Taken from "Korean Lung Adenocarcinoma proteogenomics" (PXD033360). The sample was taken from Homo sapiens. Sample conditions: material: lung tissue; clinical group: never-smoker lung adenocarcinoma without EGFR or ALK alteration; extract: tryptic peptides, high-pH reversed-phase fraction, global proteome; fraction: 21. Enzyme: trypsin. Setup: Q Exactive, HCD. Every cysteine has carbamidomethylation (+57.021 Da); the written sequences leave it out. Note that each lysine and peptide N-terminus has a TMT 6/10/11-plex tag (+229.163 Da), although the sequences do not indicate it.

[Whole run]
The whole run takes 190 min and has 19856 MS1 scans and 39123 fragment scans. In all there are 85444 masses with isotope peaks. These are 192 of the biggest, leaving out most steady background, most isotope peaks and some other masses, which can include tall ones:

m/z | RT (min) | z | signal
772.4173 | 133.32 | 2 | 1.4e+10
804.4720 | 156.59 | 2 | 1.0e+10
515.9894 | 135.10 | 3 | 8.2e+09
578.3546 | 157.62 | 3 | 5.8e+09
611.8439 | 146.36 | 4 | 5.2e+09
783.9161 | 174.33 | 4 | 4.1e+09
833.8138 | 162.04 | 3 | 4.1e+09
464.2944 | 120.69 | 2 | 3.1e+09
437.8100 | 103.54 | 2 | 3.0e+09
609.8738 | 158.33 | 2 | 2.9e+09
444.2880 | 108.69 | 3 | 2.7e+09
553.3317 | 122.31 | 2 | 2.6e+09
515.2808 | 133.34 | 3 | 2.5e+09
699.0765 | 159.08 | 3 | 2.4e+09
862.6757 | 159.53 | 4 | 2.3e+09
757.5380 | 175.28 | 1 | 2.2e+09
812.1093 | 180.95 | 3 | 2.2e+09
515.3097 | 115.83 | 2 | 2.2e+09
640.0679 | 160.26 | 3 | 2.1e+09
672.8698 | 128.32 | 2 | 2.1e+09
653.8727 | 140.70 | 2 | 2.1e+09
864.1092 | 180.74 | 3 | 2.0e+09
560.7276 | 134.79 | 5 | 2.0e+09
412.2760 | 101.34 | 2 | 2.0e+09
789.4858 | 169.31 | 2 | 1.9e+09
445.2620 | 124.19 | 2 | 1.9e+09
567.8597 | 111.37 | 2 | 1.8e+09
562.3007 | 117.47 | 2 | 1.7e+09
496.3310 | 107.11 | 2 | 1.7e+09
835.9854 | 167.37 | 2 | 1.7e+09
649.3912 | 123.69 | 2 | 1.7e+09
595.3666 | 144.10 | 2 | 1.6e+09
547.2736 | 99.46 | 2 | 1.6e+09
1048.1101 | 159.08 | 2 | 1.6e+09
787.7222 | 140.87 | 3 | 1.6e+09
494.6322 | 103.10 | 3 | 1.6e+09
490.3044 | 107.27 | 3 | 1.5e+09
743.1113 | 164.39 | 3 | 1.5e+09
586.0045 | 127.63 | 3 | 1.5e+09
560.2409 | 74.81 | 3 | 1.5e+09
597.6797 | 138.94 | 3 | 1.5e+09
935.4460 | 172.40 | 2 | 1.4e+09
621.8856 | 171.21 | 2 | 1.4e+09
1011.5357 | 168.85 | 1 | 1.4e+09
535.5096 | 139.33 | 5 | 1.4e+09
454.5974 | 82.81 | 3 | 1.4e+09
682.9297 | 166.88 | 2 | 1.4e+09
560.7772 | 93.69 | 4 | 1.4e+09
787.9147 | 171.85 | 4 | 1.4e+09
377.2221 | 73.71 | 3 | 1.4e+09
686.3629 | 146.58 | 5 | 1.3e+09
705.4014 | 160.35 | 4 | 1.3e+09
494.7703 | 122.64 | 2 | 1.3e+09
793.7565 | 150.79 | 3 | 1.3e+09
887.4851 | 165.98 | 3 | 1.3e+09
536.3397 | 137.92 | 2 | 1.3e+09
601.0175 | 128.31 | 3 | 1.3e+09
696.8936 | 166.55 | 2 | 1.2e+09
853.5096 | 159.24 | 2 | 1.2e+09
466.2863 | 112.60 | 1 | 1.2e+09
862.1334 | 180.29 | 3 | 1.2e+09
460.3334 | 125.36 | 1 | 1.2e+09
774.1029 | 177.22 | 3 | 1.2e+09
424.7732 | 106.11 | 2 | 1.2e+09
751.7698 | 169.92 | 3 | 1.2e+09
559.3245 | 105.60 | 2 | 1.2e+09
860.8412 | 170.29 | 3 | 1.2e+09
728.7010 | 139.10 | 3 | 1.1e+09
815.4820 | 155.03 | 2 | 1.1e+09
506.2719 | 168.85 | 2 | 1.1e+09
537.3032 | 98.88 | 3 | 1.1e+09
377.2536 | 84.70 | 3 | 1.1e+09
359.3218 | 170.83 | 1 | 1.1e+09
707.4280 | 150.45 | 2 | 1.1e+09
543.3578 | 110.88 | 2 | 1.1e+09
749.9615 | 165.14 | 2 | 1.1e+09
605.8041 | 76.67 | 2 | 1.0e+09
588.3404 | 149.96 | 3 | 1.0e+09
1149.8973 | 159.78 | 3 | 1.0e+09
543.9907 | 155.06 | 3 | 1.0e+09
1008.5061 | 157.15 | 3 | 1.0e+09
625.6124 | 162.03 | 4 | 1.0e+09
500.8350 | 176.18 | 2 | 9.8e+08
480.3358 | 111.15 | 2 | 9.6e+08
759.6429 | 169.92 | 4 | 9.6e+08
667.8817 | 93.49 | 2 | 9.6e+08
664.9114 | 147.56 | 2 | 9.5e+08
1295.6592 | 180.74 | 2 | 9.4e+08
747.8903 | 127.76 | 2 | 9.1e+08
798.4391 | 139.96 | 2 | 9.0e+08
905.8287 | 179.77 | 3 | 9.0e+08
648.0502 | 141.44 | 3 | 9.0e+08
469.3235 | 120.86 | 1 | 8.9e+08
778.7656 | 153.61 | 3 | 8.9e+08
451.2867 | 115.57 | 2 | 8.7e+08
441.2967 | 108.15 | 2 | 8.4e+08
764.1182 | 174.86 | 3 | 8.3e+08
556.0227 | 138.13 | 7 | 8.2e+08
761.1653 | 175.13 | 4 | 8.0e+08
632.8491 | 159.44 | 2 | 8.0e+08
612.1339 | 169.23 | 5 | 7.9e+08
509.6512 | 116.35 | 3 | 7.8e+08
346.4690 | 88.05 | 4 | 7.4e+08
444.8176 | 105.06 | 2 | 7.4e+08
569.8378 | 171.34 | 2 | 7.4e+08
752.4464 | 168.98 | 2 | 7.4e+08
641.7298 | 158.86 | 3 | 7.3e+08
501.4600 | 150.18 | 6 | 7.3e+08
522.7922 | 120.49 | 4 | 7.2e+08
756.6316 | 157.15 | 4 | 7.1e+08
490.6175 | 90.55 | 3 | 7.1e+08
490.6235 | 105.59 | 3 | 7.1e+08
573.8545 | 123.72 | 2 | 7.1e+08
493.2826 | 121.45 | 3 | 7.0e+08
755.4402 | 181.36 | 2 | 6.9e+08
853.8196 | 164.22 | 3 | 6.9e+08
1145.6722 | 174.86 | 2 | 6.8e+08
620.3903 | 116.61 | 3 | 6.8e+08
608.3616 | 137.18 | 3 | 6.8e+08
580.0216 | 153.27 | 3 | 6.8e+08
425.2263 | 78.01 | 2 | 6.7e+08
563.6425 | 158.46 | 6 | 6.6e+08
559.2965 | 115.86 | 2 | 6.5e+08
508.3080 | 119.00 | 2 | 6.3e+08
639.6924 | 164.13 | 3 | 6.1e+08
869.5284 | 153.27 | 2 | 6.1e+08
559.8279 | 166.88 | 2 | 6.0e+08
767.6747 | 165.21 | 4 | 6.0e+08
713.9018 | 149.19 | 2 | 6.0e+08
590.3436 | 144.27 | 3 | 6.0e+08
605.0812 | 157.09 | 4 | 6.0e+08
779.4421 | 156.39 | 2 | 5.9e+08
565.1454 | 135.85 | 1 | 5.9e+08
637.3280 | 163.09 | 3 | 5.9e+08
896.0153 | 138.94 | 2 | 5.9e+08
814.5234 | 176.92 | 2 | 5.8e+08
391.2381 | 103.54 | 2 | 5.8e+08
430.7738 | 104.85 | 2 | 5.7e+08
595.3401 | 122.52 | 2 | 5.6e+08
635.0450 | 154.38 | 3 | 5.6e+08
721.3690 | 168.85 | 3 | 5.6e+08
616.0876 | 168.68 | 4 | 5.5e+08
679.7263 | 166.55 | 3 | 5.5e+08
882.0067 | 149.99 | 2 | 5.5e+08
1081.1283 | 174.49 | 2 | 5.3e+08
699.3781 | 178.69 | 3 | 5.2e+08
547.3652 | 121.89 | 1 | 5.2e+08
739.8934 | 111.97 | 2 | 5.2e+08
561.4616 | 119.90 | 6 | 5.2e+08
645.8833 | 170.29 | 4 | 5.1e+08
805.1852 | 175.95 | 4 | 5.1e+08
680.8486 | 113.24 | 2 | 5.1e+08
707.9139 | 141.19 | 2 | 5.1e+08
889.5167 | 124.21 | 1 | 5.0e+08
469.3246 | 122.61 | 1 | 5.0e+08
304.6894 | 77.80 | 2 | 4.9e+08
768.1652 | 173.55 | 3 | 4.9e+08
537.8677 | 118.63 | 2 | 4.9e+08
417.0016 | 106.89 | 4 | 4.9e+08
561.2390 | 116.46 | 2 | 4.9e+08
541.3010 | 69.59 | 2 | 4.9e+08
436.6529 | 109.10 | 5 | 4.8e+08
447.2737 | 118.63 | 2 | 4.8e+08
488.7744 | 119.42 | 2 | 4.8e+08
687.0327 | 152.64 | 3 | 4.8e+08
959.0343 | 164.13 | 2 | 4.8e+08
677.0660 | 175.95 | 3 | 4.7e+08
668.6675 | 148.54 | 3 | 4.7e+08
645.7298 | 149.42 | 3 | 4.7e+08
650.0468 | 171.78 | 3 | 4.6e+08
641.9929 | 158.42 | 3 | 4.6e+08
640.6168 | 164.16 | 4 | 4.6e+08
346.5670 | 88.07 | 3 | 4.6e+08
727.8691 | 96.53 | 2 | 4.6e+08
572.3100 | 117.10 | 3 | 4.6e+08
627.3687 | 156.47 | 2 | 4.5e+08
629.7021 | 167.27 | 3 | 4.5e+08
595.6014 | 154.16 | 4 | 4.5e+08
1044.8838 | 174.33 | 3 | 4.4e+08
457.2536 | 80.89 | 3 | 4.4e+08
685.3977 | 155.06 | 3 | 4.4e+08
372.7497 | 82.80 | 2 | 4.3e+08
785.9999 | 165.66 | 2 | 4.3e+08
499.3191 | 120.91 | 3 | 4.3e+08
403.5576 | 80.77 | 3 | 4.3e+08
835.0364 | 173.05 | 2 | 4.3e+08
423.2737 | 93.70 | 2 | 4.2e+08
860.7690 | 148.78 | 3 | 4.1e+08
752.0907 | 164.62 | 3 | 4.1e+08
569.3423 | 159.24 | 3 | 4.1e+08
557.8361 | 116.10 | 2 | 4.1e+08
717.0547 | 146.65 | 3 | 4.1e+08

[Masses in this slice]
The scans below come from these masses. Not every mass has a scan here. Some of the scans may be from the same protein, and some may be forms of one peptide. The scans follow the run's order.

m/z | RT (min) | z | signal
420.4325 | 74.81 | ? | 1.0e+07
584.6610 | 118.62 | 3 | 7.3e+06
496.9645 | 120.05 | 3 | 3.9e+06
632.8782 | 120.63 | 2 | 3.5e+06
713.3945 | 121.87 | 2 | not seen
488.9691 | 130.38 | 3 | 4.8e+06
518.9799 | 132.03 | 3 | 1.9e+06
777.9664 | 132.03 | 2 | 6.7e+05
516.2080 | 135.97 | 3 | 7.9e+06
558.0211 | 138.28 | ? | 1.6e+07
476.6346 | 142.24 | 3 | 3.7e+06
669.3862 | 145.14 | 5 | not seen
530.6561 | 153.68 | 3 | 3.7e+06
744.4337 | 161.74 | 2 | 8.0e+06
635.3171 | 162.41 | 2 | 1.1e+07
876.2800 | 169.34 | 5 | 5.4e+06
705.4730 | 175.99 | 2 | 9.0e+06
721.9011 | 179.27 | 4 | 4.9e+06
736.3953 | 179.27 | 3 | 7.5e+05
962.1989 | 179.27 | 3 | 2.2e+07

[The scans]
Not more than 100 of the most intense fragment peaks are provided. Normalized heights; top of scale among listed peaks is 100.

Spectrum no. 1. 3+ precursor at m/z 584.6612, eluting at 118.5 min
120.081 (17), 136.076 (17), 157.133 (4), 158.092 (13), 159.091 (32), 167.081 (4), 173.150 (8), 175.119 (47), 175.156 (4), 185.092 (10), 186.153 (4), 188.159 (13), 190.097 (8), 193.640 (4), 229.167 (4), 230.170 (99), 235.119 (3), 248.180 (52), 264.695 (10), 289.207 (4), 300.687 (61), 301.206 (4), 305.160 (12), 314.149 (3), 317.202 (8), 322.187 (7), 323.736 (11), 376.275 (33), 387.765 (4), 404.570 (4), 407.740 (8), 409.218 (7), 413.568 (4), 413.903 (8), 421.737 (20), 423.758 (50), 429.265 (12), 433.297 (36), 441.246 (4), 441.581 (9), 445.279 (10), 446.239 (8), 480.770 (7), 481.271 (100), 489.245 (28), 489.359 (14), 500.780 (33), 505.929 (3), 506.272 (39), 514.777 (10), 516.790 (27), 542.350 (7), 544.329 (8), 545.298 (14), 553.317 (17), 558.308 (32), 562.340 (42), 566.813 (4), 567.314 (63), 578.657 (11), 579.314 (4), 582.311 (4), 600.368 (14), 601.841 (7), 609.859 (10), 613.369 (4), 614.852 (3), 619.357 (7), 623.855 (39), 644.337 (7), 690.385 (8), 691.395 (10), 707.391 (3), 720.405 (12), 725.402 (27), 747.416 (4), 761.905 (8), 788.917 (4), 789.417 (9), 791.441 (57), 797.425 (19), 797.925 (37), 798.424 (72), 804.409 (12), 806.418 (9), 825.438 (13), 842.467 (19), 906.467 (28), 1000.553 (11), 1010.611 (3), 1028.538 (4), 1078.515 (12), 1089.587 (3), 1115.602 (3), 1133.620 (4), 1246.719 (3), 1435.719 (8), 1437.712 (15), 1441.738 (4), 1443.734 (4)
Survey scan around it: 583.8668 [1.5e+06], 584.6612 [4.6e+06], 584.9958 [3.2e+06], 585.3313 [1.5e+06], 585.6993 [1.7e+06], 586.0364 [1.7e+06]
Assignments:
- y_1, 175.12
- y_2, 322.19
- y_3, 409.22
- y_4, 506.27
- y_5, 619.36
- y_6, 720.41
- y_7, 791.44
- y_8, 906.47
- y_10, 1078.52
- b_1, 317.20
- b_4²⁺, 423.76
- b_5²⁺, 481.27
- b_6²⁺, 516.79
- b_7, 1133.62
- b_7²⁺, 567.31
- b_8²⁺, 623.86
- y_1-NH3, 158.09
- y_2-NH3, 305.16
- y_4-NH3, 489.25
- b_7-H2O, 1115.60
- b_7-H2O²⁺, 558.31
- b_8-H2O²⁺, 614.85
- b_10-NH3²⁺, 707.39
- a_1, 289.21
- prec-H2O³⁺, 578.66
- immonium F, 120.08
- intact tag, 230.17
Ranking:
1. SKGDDATLPSFR: very strong
From: Rho GTPase-activating protein 18 (ARHGAP18, Q8N392)
Looks chimeric with: RVDQNWYEGK (3+, m/z 584.98): y_1 376.28, y_2 433.30, y_3 562.34, b_3 600.37, y_4 725.40, b_5 842.47

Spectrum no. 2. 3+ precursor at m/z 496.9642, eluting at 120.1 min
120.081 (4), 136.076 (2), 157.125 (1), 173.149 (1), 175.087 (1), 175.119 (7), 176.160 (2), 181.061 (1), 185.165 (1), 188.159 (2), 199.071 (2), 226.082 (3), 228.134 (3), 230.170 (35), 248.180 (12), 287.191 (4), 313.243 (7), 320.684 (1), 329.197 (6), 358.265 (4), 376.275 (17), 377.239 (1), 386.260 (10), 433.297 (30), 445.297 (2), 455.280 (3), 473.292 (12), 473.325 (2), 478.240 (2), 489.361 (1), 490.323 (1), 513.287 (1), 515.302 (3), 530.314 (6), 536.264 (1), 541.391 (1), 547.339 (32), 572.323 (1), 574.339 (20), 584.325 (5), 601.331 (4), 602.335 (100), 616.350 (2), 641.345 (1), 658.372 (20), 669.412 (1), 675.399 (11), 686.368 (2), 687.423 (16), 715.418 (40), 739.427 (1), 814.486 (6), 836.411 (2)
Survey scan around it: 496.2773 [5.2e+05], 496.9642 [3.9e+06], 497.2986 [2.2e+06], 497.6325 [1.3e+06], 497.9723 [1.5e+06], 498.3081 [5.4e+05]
Assignments:
- y_1, 376.28
- y_2, 433.30
- y_3, 547.34
- y_4, 675.40
- b_1, 287.19
- b_2, 386.26
- b_3, 473.29
- b_4, 602.34
- b_5, 715.42
- b_6, 814.49
- y_3-NH3, 530.31
- y_4-NH3, 658.37
- b_3-H2O, 455.28
- b_4-H2O, 584.33
- a_2, 358.27
- a_3, 445.30
- a_4, 574.34
- a_5, 687.42
- int VQ, 228.13
- intact tag, 230.17
Ranking:
1. GVSEIVQNGK: very strong
From: Fatty acid-binding protein, liver (FABP1, P07148)

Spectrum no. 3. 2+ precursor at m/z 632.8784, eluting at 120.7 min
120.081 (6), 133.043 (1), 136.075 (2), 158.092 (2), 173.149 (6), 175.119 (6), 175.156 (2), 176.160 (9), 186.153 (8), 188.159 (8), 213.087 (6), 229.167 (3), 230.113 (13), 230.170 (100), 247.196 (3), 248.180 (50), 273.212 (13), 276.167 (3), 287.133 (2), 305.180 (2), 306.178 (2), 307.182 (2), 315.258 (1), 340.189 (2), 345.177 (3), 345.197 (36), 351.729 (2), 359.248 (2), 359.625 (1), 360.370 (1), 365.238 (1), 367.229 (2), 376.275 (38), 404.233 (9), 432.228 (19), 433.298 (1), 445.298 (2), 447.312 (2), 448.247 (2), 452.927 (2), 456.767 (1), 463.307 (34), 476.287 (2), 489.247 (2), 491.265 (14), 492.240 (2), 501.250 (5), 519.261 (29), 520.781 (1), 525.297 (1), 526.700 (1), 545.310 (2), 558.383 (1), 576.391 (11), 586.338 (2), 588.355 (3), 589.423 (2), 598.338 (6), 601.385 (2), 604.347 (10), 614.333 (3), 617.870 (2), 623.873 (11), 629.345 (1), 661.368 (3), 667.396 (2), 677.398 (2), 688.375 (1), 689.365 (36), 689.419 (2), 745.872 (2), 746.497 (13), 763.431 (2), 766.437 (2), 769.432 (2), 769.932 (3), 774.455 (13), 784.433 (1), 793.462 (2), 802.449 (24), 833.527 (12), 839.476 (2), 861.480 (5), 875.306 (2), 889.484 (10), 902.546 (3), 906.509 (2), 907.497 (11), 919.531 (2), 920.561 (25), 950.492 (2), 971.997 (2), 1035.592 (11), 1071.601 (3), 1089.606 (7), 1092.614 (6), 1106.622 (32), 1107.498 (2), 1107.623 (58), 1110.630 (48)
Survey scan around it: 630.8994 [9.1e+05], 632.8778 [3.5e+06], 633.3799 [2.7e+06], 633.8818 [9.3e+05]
Assignments:
- y_1, 376.28
- y_2, 463.31
- y_3, 576.39
- y_5, 746.50
- y_6, 833.53
- y_7, 920.56
- b_1, 345.20
- b_2, 432.23
- b_3, 519.26
- b_5, 689.37
- b_6, 802.45
- b_7, 889.48
- y_1-NH3, 359.25
- y_2-H2O, 445.30
- y_3-H2O, 558.38
- y_5-NH3²⁺, 365.24
- y_7-H2O, 902.55
- b_3-H2O, 501.25
- b_4-H2O, 614.33
- b_6-H2O, 784.43
- a_2, 404.23
- a_3, 491.27
- a_5, 661.37
- a_6, 774.46
- prec-H2O²⁺, 623.87
- int SSLG, 345.18
- intact tag, 230.17
Ranking:
1. DSSLGLSK: very strong
From: Phosphatidylinositol 4-phosphate 3-kinase C2 domain-containing subunit alpha (PIK3C2A, O00443)

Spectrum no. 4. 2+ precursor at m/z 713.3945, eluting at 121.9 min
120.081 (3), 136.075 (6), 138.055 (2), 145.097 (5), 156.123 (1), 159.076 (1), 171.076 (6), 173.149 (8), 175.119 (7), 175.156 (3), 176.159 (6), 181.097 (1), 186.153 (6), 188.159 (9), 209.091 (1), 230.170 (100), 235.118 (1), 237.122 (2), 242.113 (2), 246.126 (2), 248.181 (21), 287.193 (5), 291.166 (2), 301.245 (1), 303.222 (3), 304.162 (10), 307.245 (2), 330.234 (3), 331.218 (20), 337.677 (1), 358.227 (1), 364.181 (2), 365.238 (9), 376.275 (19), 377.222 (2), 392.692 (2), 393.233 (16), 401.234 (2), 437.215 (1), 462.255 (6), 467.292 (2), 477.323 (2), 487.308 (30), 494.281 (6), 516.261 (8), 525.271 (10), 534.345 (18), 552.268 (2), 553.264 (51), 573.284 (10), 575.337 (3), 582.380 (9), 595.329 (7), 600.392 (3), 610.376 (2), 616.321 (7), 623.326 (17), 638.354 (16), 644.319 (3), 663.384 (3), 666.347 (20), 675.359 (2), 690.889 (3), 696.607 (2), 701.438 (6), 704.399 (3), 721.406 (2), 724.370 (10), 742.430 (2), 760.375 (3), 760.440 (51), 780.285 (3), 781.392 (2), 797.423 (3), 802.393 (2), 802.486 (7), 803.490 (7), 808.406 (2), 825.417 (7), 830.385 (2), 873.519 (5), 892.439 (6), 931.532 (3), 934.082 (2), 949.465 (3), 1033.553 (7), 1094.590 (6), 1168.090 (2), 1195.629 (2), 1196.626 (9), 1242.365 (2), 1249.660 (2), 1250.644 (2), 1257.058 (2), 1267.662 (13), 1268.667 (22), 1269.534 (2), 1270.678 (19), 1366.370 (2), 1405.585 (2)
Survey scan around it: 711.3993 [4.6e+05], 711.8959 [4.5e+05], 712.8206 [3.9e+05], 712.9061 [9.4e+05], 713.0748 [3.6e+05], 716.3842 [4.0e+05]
Assignments:
- y_1, 376.28
- y_2, 477.32
- y_3, 534.35
- y_4, 663.38
- y_5, 760.44
- y_6, 873.52
- y_7, 1033.55
- b_1, 393.23
- b_2, 553.26
- b_3, 666.35
- b_5, 892.44
- b_6, 949.47
- y_5-H2O, 742.43
- a_1, 365.24
- a_2, 525.27
- a_3, 638.35
- immonium Y, 136.08
- intact tag, 230.17
Ranking:
1. YCIPEGTK: very strong
From: Tyrosine-protein kinase ZAP-70 (ZAP70, P43403)

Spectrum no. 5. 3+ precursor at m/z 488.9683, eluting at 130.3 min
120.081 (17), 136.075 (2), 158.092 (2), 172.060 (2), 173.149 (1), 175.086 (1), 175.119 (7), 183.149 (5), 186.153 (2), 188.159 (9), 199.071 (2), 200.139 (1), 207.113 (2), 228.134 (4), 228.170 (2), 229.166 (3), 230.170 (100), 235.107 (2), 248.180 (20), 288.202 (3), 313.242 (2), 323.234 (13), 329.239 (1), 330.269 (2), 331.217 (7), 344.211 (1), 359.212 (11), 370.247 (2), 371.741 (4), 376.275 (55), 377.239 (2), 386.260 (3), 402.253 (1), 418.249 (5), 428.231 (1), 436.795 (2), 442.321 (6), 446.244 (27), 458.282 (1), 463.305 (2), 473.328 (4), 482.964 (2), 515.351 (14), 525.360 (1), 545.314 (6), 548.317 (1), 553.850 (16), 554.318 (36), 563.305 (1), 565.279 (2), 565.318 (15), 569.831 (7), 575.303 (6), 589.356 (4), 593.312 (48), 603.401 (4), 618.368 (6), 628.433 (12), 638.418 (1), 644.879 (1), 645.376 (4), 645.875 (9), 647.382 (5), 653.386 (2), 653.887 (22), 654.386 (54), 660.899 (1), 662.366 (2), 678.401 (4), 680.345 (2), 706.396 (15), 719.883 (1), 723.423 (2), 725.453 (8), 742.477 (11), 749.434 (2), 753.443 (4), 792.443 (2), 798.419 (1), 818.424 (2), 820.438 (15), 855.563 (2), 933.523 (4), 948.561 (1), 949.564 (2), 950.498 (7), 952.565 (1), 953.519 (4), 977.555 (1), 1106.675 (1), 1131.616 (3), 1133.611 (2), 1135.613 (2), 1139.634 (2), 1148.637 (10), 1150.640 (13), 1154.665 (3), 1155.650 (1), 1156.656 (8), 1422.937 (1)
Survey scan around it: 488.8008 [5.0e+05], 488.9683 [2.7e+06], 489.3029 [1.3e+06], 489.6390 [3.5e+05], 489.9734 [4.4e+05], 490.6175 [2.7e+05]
Assignments:
- y_1, 376.28
- y_3²⁺, 323.23
- y_5²⁺, 436.80
- y_7²⁺, 553.85
- b_1, 359.21
- b_2, 446.24
- b_3, 593.31
- b_4, 706.40
- b_5, 820.44
- b_6, 933.52
- b_7²⁺, 545.31
- y_2-NH3, 515.35
- y_3-NH3, 628.43
- y_4-NH3, 742.48
- y_4-NH3²⁺, 371.74
- y_5-NH3, 855.56
- b_2-H2O, 428.23
- b_3-H2O, 575.30
- a_1, 331.22
- a_2, 418.25
- a_3, 565.32
- a_4, 678.40
- a_5, 792.44
- prec-H2O³⁺, 482.96
- int LN-CO, 200.14
- int SF-CO, 207.11
- int LN, 228.13
- int SF, 235.11
- immonium F, 120.08
- intact tag, 230.17
Ranking:
1. ESFLNLRK: strong
From: FGFR1 oncogene partner 2 (FGFR1OP2, Q9NVK5)

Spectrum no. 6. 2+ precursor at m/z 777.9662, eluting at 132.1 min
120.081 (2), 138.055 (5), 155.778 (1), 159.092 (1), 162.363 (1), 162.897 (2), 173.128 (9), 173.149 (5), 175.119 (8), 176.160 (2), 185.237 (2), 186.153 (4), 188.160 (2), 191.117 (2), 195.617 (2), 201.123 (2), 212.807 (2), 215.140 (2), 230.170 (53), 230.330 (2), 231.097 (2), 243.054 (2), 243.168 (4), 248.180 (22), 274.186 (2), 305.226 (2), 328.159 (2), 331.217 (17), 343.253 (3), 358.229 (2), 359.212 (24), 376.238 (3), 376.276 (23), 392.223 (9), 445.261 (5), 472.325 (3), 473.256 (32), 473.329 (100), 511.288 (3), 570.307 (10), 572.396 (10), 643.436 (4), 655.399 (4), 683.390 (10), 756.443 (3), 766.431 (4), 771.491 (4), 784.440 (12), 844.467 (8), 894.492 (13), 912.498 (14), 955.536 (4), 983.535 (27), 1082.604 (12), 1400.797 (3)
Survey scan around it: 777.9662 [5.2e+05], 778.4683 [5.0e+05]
Assignments:
- y_1, 376.28
- y_2, 473.33
- y_3, 572.40
- y_4, 643.44
- y_5, 771.49
- b_1, 359.21
- b_2, 473.26
- b_3, 570.31
- b_4, 683.39
- b_5, 784.44
- b_6, 912.50
- b_7, 983.54
- b_8, 1082.60
- b_5-H2O, 766.43
- b_6-H2O, 894.49
- a_1, 331.22
- a_2, 445.26
- a_4, 655.40
- a_5, 756.44
- a_7, 955.54
- int LT, 215.14
- int PLTQA, 511.29
- intact tag, 230.17
Ranking:
1. ENPLTQAVPK: very strong
From: Complement component C7 (C7, P10643)

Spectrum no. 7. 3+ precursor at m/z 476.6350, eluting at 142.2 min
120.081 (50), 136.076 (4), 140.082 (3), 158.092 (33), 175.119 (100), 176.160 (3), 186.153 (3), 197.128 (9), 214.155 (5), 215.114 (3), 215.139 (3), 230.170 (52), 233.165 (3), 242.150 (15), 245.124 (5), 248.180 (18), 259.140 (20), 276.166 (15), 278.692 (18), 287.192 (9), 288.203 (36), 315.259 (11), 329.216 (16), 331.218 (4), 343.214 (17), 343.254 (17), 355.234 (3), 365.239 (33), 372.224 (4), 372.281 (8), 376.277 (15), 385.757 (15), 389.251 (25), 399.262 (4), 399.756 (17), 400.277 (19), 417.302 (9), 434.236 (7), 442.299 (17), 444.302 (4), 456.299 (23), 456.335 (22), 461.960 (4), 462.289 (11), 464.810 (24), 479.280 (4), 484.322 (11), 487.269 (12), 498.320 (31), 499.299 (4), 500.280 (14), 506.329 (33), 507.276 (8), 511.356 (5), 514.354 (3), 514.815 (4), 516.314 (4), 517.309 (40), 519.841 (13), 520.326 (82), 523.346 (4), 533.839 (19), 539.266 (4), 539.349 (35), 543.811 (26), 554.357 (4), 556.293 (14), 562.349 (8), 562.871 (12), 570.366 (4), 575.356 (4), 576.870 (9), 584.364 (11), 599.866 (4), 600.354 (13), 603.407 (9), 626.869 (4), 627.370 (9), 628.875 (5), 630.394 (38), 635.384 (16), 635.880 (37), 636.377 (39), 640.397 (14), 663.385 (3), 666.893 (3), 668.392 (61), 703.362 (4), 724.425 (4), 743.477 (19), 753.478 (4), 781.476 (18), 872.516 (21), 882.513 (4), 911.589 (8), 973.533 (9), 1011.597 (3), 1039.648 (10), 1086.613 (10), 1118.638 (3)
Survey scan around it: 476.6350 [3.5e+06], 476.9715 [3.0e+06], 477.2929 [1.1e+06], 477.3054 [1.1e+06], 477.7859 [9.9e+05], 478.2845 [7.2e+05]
Assignments:
- y_1, 175.12
- y_2, 276.17
- y_3, 389.25
- y_4, 517.31
- y_5, 630.39
- y_6, 743.48
- y_7, 872.52
- y_8²⁺, 514.82
- b_1, 287.19
- b_2, 400.28
- b_3²⁺, 278.69
- b_4²⁺, 343.21
- b_5²⁺, 399.76
- b_6, 911.59
- b_6²⁺, 456.30
- b_7, 1039.65
- b_7²⁺, 520.33
- b_8²⁺, 576.87
- y_1-NH3, 158.09
- y_2-NH3, 259.14
- y_3-NH3, 372.22
- y_4-H2O, 499.30
- y_4-NH3, 500.28
- y_8-NH3, 1011.60
- y_9-H2O²⁺, 562.35
- b_3-NH3, 539.35
- b_4-NH3, 668.39
- b_5-NH3, 781.48
- a_2, 372.28
- int IT-H2O, 197.13
- int LQ-CO, 214.16
- int IT, 215.14
- int LQ, 242.15
- int ILQ, 355.23
- intact tag, 230.17
Ranking:
1. GLREILQITR: very strong
From: FGFR1 oncogene partner 2 (FGFR1OP2, Q9NVK5)

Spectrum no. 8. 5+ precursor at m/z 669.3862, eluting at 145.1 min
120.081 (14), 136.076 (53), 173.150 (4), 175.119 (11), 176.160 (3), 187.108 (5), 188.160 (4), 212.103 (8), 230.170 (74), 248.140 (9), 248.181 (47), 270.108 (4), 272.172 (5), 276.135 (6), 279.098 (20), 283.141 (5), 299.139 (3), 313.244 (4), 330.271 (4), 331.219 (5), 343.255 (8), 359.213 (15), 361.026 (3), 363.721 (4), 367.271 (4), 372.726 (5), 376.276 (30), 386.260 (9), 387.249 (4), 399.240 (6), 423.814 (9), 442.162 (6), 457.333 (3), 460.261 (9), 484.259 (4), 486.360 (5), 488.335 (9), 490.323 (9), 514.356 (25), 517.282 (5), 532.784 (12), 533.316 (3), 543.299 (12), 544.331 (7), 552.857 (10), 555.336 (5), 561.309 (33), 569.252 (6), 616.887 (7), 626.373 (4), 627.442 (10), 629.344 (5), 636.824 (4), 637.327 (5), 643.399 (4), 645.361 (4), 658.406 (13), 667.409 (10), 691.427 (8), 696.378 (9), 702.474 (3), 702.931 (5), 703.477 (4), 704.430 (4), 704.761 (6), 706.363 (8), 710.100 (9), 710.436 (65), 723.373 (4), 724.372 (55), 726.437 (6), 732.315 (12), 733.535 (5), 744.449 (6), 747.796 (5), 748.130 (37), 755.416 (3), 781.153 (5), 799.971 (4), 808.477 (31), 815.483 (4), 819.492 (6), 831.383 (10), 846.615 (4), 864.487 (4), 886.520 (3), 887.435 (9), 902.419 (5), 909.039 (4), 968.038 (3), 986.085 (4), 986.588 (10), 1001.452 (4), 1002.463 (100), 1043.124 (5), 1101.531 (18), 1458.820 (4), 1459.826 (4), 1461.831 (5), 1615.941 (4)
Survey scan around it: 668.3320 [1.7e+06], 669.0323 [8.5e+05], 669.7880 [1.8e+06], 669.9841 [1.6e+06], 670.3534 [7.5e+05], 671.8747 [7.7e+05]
Assignments:
- y_1, 376.28
- y_2, 733.54
- y_2²⁺, 367.27
- y_3, 846.62
- y_3²⁺, 423.81
- y_4²⁺, 488.34
- y_5²⁺, 552.86
- y_6²⁺, 616.89
- y_7²⁺, 667.41
- y_8²⁺, 702.93
- y_10, 1615.94
- y_10²⁺, 808.48
- y_11³⁺, 658.41
- y_12³⁺, 691.43
- y_13³⁺, 710.44
- y_14³⁺, 748.13
- y_15³⁺, 781.15
- y_16³⁺, 819.49
- b_1, 359.21
- b_2, 460.26
- b_3, 561.31
- b_4, 724.37
- b_5, 887.44
- b_6, 1002.46
- b_7, 1101.53
- b_11²⁺, 864.49
- b_3-H2O, 543.30
- b_4-H2O, 706.36
- a_1, 331.22
- a_3, 533.32
- a_4, 696.38
- int PN, 212.10
- int YD, 279.10
- int PNA, 283.14
- int YYD, 442.16
- int VK, 457.33
- int GVK, 514.36
- int LGVK, 627.44
- immonium Y, 136.08
- intact tag, 230.17
Ranking:
1. ETTYYDVLGVKPNATQEELKK: very strong
From: DnaJ homolog subfamily A member 1 (DNAJA1, P31689)

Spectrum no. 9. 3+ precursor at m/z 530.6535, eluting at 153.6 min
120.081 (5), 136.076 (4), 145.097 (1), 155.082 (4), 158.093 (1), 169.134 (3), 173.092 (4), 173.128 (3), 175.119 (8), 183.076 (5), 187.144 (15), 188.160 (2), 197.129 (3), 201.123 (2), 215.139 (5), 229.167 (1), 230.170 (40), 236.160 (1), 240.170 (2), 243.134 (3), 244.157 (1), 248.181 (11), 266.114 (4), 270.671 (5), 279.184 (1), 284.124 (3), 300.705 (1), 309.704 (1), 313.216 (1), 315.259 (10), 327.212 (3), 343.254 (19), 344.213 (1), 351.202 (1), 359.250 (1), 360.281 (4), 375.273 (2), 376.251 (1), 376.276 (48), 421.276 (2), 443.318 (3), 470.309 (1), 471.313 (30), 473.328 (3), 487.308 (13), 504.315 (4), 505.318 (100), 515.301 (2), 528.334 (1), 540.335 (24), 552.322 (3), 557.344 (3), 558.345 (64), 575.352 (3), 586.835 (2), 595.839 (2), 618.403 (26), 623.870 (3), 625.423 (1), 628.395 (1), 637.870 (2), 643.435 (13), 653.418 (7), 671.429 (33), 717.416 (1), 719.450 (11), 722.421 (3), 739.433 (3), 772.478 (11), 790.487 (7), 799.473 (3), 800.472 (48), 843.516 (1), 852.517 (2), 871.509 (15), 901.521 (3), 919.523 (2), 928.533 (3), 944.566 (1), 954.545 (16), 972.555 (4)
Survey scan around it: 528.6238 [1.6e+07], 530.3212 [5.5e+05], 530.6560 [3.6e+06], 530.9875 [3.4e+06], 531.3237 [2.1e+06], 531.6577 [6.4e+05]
Assignments:
- y_1, 376.28
- y_2, 505.32
- y_3, 618.40
- y_3²⁺, 309.70
- y_4, 719.45
- y_5, 790.49
- y_6, 919.52
- b_1, 343.25
- b_2, 471.31
- b_3, 558.35
- b_4, 671.43
- b_5, 800.47
- b_6, 871.51
- b_7, 972.56
- y_1-NH3, 359.25
- y_2-H2O, 487.31
- y_2-H2O²⁺, 244.16
- y_5-H2O, 772.48
- y_6-H2O, 901.52
- b_3-H2O, 540.34
- b_4-H2O, 653.42
- b_7-H2O, 954.55
- a_1, 315.26
- a_2, 443.32
- a_4, 643.44
- a_6, 843.52
- a_7, 944.57
- int AT-CO, 145.10
- int AT-H2O, 155.08
- int AT, 173.09
- int SL-CO, 173.13
- int TI-CO, 187.14
- int TI-H2O, 197.13
- int SL, 201.12
- int TI, 215.14
- int LE, 243.13
- intact tag, 230.17
Ranking:
1. IQSLEATIEK: very strong
From: TBC1 domain family member 1 (TBC1D1, Q86TI0)

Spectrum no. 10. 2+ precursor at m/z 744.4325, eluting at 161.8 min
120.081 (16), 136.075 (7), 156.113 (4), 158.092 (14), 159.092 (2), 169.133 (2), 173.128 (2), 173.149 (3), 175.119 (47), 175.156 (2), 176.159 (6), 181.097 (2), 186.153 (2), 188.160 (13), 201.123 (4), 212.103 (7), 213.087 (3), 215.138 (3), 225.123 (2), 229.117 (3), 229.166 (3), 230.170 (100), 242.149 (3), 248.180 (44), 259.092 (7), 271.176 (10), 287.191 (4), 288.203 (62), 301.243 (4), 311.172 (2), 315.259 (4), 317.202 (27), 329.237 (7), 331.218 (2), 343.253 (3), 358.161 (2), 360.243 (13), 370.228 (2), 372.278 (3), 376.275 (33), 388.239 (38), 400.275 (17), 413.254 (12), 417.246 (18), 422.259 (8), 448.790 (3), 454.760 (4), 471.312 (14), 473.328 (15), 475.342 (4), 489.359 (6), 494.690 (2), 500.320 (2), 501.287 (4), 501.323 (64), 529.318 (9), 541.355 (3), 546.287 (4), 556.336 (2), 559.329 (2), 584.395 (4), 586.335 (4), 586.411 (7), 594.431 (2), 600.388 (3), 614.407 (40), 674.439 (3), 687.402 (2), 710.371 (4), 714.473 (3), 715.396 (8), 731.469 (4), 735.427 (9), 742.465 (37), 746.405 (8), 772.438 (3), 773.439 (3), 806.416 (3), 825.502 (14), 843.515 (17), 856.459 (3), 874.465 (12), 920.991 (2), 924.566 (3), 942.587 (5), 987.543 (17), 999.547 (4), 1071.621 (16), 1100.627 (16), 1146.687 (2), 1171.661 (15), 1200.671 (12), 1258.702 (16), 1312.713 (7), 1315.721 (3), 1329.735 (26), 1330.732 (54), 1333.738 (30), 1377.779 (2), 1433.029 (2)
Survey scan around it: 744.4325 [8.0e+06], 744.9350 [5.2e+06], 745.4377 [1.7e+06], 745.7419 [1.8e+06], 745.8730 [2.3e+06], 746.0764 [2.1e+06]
Assignments:
- y_1, 175.12
- y_2, 288.20
- y_3, 417.25
- y_4, 546.29
- y_6, 746.41
- y_7, 874.47
- y_8, 987.54
- y_9, 1100.63
- y_10, 1171.66
- y_10²⁺, 586.34
- b_1, 317.20
- b_2, 388.24
- b_3, 501.32
- b_4, 614.41
- b_5, 742.47
- b_6, 843.52
- b_7, 942.59
- b_8, 1071.62
- b_9, 1200.67
- y_1-NH3, 158.09
- y_2-NH3, 271.18
- y_7-H2O, 856.46
- b_2-H2O, 370.23
- b_6-H2O, 825.50
- b_7-H2O, 924.57
- a_2, 360.24
- a_3, 473.33
- a_4, 586.41
- a_5, 714.47
- prec-H2O²⁺, 735.43
- int TV-CO, 173.13
- int TV, 201.12
- int VE, 229.12
- int LQ, 242.15
- int EE, 259.09
- int VEE, 358.16
- intact tag, 230.17
Ranking:
1. SALLQTVEELR: very strong
From: TBC1 domain family member 1 (TBC1D1, Q86TI0)
Looks chimeric with: GLEWVANIK (2+, m/z 744.45): y_1 376.28, b_2 400.28, y_2 489.36, b_3 529.32, y_4 674.44, b_4 715.40, b_7 999.55

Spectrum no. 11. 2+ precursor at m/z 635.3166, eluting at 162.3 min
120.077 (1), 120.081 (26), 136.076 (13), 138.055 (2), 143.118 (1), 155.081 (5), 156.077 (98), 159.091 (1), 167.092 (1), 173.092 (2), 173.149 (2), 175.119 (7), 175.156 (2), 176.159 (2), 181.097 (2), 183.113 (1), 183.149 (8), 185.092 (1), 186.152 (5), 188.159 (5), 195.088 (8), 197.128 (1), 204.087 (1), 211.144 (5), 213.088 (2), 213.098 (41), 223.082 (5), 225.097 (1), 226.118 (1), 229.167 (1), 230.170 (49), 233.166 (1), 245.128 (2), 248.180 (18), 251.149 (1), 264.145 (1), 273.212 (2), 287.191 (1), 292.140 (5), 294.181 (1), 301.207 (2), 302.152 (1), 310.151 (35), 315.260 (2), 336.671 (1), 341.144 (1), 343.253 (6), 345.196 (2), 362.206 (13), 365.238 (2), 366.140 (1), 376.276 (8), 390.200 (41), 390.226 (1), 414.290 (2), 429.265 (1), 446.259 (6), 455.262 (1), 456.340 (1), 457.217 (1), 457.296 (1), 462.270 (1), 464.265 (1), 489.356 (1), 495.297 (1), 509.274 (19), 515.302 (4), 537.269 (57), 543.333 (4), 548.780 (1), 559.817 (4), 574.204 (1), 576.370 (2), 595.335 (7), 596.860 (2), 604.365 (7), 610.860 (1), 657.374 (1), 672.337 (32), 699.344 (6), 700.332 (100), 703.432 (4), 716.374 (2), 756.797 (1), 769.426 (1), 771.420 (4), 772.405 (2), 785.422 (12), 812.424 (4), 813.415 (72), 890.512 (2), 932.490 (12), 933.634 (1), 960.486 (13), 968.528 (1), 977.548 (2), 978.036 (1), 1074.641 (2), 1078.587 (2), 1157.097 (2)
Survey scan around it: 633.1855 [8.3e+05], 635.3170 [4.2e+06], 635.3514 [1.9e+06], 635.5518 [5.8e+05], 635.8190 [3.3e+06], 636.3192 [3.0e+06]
Assignments:
- y_1, 156.08
- y_2, 213.10
- y_3, 310.15
- y_4, 457.22
- b_1, 390.20
- b_2, 537.27
- b_3, 700.33
- b_4, 813.42
- b_5, 960.49
- y_2-H2O, 195.09
- y_3-H2O, 292.14
- a_1, 362.21
- a_2, 509.27
- a_3, 672.34
- a_4, 785.42
- a_5, 932.49
- int PG, 155.08
- int FP, 245.13
- int FPG, 302.15
- immonium F, 120.08
- immonium Y, 136.08
- intact tag, 230.17
Ranking:
1. CFYLFPGH: very strong
From: Caspase-1 (CASP1, P29466)

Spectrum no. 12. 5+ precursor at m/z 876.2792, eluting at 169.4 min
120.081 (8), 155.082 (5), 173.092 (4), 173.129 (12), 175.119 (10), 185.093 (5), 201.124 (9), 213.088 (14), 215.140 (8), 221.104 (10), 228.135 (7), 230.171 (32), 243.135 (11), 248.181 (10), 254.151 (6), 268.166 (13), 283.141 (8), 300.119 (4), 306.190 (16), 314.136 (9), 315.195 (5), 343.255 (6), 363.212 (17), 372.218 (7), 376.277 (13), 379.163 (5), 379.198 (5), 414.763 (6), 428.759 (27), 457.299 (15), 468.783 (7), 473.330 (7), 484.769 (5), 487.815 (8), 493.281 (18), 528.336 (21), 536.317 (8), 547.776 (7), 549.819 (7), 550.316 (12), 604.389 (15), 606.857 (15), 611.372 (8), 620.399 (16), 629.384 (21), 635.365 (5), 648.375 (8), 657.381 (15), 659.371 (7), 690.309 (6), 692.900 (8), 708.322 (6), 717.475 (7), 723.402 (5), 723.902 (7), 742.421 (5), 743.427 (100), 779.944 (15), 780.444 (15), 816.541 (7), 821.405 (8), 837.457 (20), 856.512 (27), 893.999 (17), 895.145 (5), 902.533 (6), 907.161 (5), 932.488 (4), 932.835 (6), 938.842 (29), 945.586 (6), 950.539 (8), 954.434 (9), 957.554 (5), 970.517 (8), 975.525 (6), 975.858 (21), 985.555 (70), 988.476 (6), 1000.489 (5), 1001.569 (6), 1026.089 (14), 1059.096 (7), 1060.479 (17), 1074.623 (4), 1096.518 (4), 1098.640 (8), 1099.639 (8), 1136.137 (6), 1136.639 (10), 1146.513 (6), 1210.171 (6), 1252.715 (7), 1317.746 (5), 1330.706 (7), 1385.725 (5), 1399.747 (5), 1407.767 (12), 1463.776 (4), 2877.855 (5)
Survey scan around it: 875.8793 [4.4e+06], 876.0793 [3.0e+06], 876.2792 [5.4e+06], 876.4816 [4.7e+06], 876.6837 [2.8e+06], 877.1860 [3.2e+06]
Assignments:
- y_3, 604.39
- y_4, 717.48
- y_5, 816.54
- y_6, 945.59
- y_7, 1074.62
- y_10²⁺, 723.40
- y_13²⁺, 1026.09
- b_1, 343.26
- b_2, 457.30
- b_3, 528.34
- b_4, 629.38
- b_5, 743.43
- b_6, 856.51
- b_7, 985.56
- b_8, 1098.64
- b_4-H2O, 611.37
- b_10-H2O, 1252.72
- a_7, 957.55
- immonium F, 120.08
- intact tag, 230.17
- y_10²⁺ 13C, 723.90
- b_8 13C, 1099.64
Ranking:
1. LNATNIELATVQP[Oxidation]GQNFHMFTKEELEEVIKDI isolated at M+2: moderate
2. LNATNIELATVQPGQNFHM[Oxidation]FTKEELEEVIKDI isolated at M+2: very weak
From: Proteasome subunit alpha type-5 (PSMA5, P28066)

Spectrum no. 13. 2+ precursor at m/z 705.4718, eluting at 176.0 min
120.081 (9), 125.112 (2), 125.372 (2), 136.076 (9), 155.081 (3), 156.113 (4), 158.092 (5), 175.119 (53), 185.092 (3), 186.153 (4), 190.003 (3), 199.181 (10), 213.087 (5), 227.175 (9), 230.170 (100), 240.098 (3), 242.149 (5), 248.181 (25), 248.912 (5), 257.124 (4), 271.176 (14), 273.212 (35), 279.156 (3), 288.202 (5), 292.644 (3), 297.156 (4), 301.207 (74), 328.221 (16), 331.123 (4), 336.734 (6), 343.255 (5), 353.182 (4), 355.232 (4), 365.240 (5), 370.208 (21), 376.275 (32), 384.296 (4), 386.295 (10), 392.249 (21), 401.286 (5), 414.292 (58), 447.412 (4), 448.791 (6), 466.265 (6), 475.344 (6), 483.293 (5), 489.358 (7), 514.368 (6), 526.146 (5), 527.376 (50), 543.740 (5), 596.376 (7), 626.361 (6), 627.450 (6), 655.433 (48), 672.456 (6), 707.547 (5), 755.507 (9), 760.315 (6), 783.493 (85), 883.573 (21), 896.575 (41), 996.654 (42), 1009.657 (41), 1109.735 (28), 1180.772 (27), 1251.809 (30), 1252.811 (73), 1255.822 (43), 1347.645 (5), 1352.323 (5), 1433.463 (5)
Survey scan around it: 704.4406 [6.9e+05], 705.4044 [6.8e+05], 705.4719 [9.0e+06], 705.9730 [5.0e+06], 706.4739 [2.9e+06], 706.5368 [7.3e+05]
Assignments:
- y_1, 175.12
- y_2, 288.20
- y_3, 401.29
- y_4, 514.37
- y_5, 627.45
- y_6, 755.51
- y_7, 883.57
- y_8, 996.65
- y_9, 1109.74
- b_1, 301.21
- b_2, 414.29
- b_3, 527.38
- b_4, 655.43
- b_5, 783.49
- b_6, 896.58
- b_7, 1009.66
- y_1-NH3, 158.09
- y_2-NH3, 271.18
- a_1, 273.21
- a_2, 386.30
- int IL-CO, 199.18
- int IL, 227.18
- int LQ, 242.15
- int QQ, 257.12
- int ILQ, 355.23
- int LQQ, 370.21
- int ILQQ, 483.29
- intact tag, 230.17
Ranking:
1. AILQQILLLR: very strong
From: TBC1 domain family member 1 (TBC1D1, Q86TI0)

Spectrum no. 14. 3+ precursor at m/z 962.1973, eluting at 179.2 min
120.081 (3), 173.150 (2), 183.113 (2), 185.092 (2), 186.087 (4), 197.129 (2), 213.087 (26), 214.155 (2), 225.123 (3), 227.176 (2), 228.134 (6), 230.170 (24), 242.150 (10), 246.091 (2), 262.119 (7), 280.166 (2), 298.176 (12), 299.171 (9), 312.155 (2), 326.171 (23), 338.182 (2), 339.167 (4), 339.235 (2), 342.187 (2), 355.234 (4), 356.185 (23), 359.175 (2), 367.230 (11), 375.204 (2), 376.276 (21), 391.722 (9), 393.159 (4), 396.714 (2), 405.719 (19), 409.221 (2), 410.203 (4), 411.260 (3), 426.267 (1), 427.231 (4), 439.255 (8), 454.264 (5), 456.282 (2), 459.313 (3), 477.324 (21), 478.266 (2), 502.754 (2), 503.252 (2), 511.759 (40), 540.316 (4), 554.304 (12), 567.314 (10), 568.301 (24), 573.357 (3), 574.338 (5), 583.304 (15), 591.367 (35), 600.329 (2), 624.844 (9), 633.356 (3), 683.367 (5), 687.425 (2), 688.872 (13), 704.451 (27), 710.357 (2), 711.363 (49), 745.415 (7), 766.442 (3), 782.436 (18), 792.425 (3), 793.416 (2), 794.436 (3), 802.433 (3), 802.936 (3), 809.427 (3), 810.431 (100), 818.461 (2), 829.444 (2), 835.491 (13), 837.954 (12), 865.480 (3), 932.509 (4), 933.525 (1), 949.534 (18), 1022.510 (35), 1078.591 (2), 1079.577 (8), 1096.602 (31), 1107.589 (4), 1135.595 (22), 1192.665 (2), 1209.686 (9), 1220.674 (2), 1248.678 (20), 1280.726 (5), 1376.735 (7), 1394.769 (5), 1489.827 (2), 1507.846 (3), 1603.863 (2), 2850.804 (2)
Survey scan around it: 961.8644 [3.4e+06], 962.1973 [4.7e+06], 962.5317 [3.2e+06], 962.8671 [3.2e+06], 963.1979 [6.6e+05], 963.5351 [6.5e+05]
Assignments:
- y_1, 376.28
- y_2, 477.32
- y_3, 591.37
- y_4, 704.45
- y_5, 835.49
- y_6, 949.53
- y_7, 1096.60
- y_8, 1209.69
- y_9, 1280.73
- y_10, 1394.77
- y_11, 1507.85
- y_12²⁺, 818.46
- b_1, 367.23
- b_2, 454.26
- b_3, 583.30
- b_4, 711.36
- b_4²⁺, 356.19
- b_5, 810.43
- b_5²⁺, 405.72
- b_7, 1022.51
- b_7²⁺, 511.76
- b_8, 1135.60
- b_8²⁺, 568.30
- b_9, 1248.68
- b_9²⁺, 624.84
- b_10, 1376.74
- b_10²⁺, 688.87
- b_11, 1489.83
- b_11²⁺, 745.42
- b_12, 1603.86
- b_12²⁺, 802.43
- b_13²⁺, 837.95
- y_2-H2O, 459.31
- y_3-H2O, 573.36
- y_3-NH3, 574.34
- y_4-NH3, 687.43
- y_6-NH3, 932.51
- y_7-H2O, 1078.59
- y_7-NH3, 1079.58
- y_8-NH3, 1192.67
- b_5-H2O, 792.43
- b_5-H2O²⁺, 396.71
- b_7-H2O²⁺, 502.75
- b_13-NH3²⁺, 829.44
- a_1, 339.24
- a_2, 426.27
- a_4, 683.37
- a_5, 782.44
- int PD-CO, 185.09
- int NA, 186.09
- int VP, 197.13
- int PD, 213.09
- int LQ-CO, 214.16
- int IL, 227.18
- int QV, 228.13
- int LQ, 242.15
- int NM, 246.09
- int FN, 262.12
- int LNA, 299.17
- int VPD, 312.16
- int PDI, 326.17
- int ILQ, 355.23
- int NML, 359.18
- int IFN, 375.20
- int FNM, 393.16
- int QLNA, 427.23
- int PDIL, 439.26
- int PDILQ, 567.31
- immonium F, 120.08
- intact tag, 230.17
- b_7-H2O²⁺ 13C, 503.25
- b_12²⁺ 13C, 802.94
Ranking:
1. HSEQVPDILQLNAIFNMLNTK isolated at M+1: very strong
From: Caspase-1 (CASP1, P29466)

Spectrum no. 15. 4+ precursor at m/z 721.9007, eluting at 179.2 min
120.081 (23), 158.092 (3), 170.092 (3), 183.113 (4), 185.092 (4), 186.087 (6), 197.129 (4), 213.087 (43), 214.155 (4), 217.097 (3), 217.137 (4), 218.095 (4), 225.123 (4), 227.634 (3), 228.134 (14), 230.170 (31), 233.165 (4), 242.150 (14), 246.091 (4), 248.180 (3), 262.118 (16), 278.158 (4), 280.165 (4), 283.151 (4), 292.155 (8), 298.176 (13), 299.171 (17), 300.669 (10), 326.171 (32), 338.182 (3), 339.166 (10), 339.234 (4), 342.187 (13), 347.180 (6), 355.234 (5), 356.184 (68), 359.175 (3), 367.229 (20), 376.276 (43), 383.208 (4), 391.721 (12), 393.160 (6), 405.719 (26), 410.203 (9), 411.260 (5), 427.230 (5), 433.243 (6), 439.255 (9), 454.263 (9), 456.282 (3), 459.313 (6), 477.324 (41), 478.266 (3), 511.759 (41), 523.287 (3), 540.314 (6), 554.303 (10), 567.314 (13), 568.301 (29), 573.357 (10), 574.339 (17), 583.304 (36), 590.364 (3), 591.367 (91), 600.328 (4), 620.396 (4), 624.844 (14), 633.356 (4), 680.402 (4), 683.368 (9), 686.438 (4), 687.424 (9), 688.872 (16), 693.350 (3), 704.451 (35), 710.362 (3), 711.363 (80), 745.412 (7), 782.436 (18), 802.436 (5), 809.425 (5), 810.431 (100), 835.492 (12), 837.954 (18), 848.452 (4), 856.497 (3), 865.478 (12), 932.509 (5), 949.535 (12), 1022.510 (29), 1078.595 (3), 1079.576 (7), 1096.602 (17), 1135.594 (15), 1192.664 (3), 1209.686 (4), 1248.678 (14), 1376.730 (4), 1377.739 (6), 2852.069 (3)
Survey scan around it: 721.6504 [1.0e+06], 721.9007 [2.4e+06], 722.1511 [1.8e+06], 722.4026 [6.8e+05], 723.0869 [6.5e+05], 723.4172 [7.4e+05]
Assignments:
- y_1, 376.28
- y_2, 477.32
- y_3, 591.37
- y_4, 704.45
- y_5, 835.49
- y_6, 949.54
- y_7, 1096.60
- y_8, 1209.69
- b_1, 367.23
- b_2, 454.26
- b_2²⁺, 227.63
- b_3, 583.30
- b_3²⁺, 292.16
- b_4, 711.36
- b_4²⁺, 356.18
- b_5, 810.43
- b_5²⁺, 405.72
- b_7, 1022.51
- b_7²⁺, 511.76
- b_8, 1135.59
- b_8²⁺, 568.30
- b_9, 1248.68
- b_9²⁺, 624.84
- b_10, 1376.73
- b_10²⁺, 688.87
- b_11²⁺, 745.41
- b_12²⁺, 802.44
- b_13²⁺, 837.95
- y_2-H2O, 459.31
- y_3-H2O, 573.36
- y_3-NH3, 574.34
- y_4-H2O, 686.44
- y_4-NH3, 687.42
- y_6-NH3, 932.51
- y_7-H2O, 1078.60
- y_7-NH3, 1079.58
- y_8-NH3, 1192.66
- y_10-NH3, 1377.74
- b_3-H2O²⁺, 283.15
- b_4-H2O, 693.35
- b_4-H2O²⁺, 347.18
- a_1, 339.23
- a_4, 683.37
- a_5, 782.44
- int NA-CO, 158.09
- int PD-CO, 185.09
- int NA, 186.09
- int VP, 197.13
- int PD, 213.09
- int LQ-CO, 214.16
- int NM-CO, 218.10
- int QV, 228.13
- int LQ, 242.15
- int NM, 246.09
- int FN, 262.12
- int LNA, 299.17
- int PDI, 326.17
- int ILQ, 355.23
- int NML, 359.18
- int FNM, 393.16
- int QLNA, 427.23
- int PDIL, 439.26
- int PDILQ, 567.31
- int PDILQL, 680.40
- immonium F, 120.08
- intact tag, 230.17
Ranking:
1. HSEQVPDILQLNAIFNMLNTK isolated at M+1: very strong
From: Caspase-1 (CASP1, P29466)

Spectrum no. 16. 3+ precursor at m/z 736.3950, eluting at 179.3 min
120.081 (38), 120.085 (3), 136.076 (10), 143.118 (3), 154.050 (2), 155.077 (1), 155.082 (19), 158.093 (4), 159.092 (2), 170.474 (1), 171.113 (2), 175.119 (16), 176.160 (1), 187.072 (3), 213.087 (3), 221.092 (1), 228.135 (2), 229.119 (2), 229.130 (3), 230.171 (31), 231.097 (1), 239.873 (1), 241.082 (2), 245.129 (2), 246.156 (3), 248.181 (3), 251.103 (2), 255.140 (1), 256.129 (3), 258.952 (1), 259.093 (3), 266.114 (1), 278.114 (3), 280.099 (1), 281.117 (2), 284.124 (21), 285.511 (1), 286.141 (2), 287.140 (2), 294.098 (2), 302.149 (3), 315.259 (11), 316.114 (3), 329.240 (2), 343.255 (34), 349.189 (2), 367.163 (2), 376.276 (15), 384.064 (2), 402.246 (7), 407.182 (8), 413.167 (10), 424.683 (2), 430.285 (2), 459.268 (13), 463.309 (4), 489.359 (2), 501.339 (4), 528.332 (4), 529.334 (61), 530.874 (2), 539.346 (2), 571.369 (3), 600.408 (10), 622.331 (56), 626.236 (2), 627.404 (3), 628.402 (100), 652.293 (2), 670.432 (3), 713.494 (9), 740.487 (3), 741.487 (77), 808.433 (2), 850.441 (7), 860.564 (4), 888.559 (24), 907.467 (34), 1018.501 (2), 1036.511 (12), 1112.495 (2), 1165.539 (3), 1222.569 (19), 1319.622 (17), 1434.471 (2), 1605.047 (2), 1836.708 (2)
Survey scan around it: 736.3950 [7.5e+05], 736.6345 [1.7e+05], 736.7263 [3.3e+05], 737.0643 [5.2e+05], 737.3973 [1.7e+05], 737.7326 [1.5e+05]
Assignments:
- y_1, 175.12
- y_2, 246.16
- y_4, 402.25
- y_5, 459.27
- y_6, 622.33
- y_8, 850.44
- y_9, 907.47
- y_10, 1036.51
- y_11, 1165.54
- y_12, 1222.57
- y_13, 1319.62
- b_1, 343.26
- b_2, 529.33
- b_3, 628.40
- b_4, 741.49
- b_5, 888.56
- y_1-NH3, 158.09
- y_2-NH3, 229.13
- y_10-H2O, 1018.50
- a_1, 315.26
- a_2, 501.34
- a_3, 600.41
- a_4, 713.49
- a_5, 860.56
- int GL-CO, 143.12
- int PG, 155.08
- int GL, 171.11
- int GE, 187.07
- int YG, 221.09
- int GVA, 228.14
- int LD, 229.12
- int EE-CO, 231.10
- int EE-H2O, 241.08
- int FP, 245.13
- int EE, 259.09
- int PGE-H2O, 266.11
- int YGG, 278.11
- int PGE, 284.12
- int GLD, 286.14
- int FPG, 302.15
- int GEE, 316.11
- int PGEE, 413.17
- immonium F, 120.08
- immonium Y, 136.08
- immonium W, 159.09
- intact tag, 230.17
Ranking:
1. LWVIFPGEEGLDYGGVAR: very strong
From: E3 ubiquitin-protein ligase Itchy homolog (ITCH, Q96J02)

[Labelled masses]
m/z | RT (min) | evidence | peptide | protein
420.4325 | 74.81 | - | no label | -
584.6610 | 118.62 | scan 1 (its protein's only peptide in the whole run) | SKGDDATLPSFR | ARHGAP18 (rests on one peptide)
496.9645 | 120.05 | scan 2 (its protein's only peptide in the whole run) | GVSEIVQNGK | FABP1 (rests on one peptide)
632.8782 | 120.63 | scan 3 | DSSLGLSK | PIK3C2A
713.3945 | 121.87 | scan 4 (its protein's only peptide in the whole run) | YCIPEGTK | ZAP70 (rests on one peptide)
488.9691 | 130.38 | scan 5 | ESFLNLRK | FGFR1OP2
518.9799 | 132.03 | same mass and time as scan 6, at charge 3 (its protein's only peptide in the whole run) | ENPLTQAVPK | C7 (rests on one peptide)
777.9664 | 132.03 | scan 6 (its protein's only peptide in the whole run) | ENPLTQAVPK | C7 (rests on one peptide)
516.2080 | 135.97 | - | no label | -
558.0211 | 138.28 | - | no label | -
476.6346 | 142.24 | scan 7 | GLREILQITR | FGFR1OP2
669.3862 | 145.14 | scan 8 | ETTYYDVLGVKPNATQEELKK | DNAJA1
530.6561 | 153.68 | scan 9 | IQSLEATIEK | TBC1D1
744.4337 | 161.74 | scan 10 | SALLQTVEELR | TBC1D1
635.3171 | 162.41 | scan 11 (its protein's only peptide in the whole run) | CFYLFPGH | CASP1 (rests on one peptide)
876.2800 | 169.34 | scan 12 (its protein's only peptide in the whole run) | LNATNIELATVQP[Oxidation]GQNFHMFTKEELEEVIKDI isolated at M+2 (site uncertain) | PSMA5 (rests on one peptide)
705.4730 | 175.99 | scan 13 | AILQQILLLR | TBC1D1
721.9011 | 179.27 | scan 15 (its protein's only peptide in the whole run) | HSEQVPDILQLNAIFNMLNTK isolated at M+1 | CASP1 (rests on one peptide)
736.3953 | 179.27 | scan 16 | LWVIFPGEEGLDYGGVAR | ITCH
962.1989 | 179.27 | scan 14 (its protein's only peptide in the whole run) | HSEQVPDILQLNAIFNMLNTK isolated at M+1 | CASP1 (rests on one peptide)

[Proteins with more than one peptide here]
- Scans 5 and 7: 2 peptides of FGFR1 oncogene partner 2 (FGFR1OP2, Q9NVK5). These scans cover residues 213-230 of its 253 residues.
- Scans 9, 10 and 13: 3 peptides of TBC1 domain family member 1 (TBC1D1, Q86TI0). These scans cover residues 727-736, 1108-1117 and 1137-1147 of its 1168 residues.
- Scans 11, 14 and 15: 2 peptides of Caspase-1 (CASP1, P29466). These scans cover residues 248-268 and 397-404 of its 404 residues.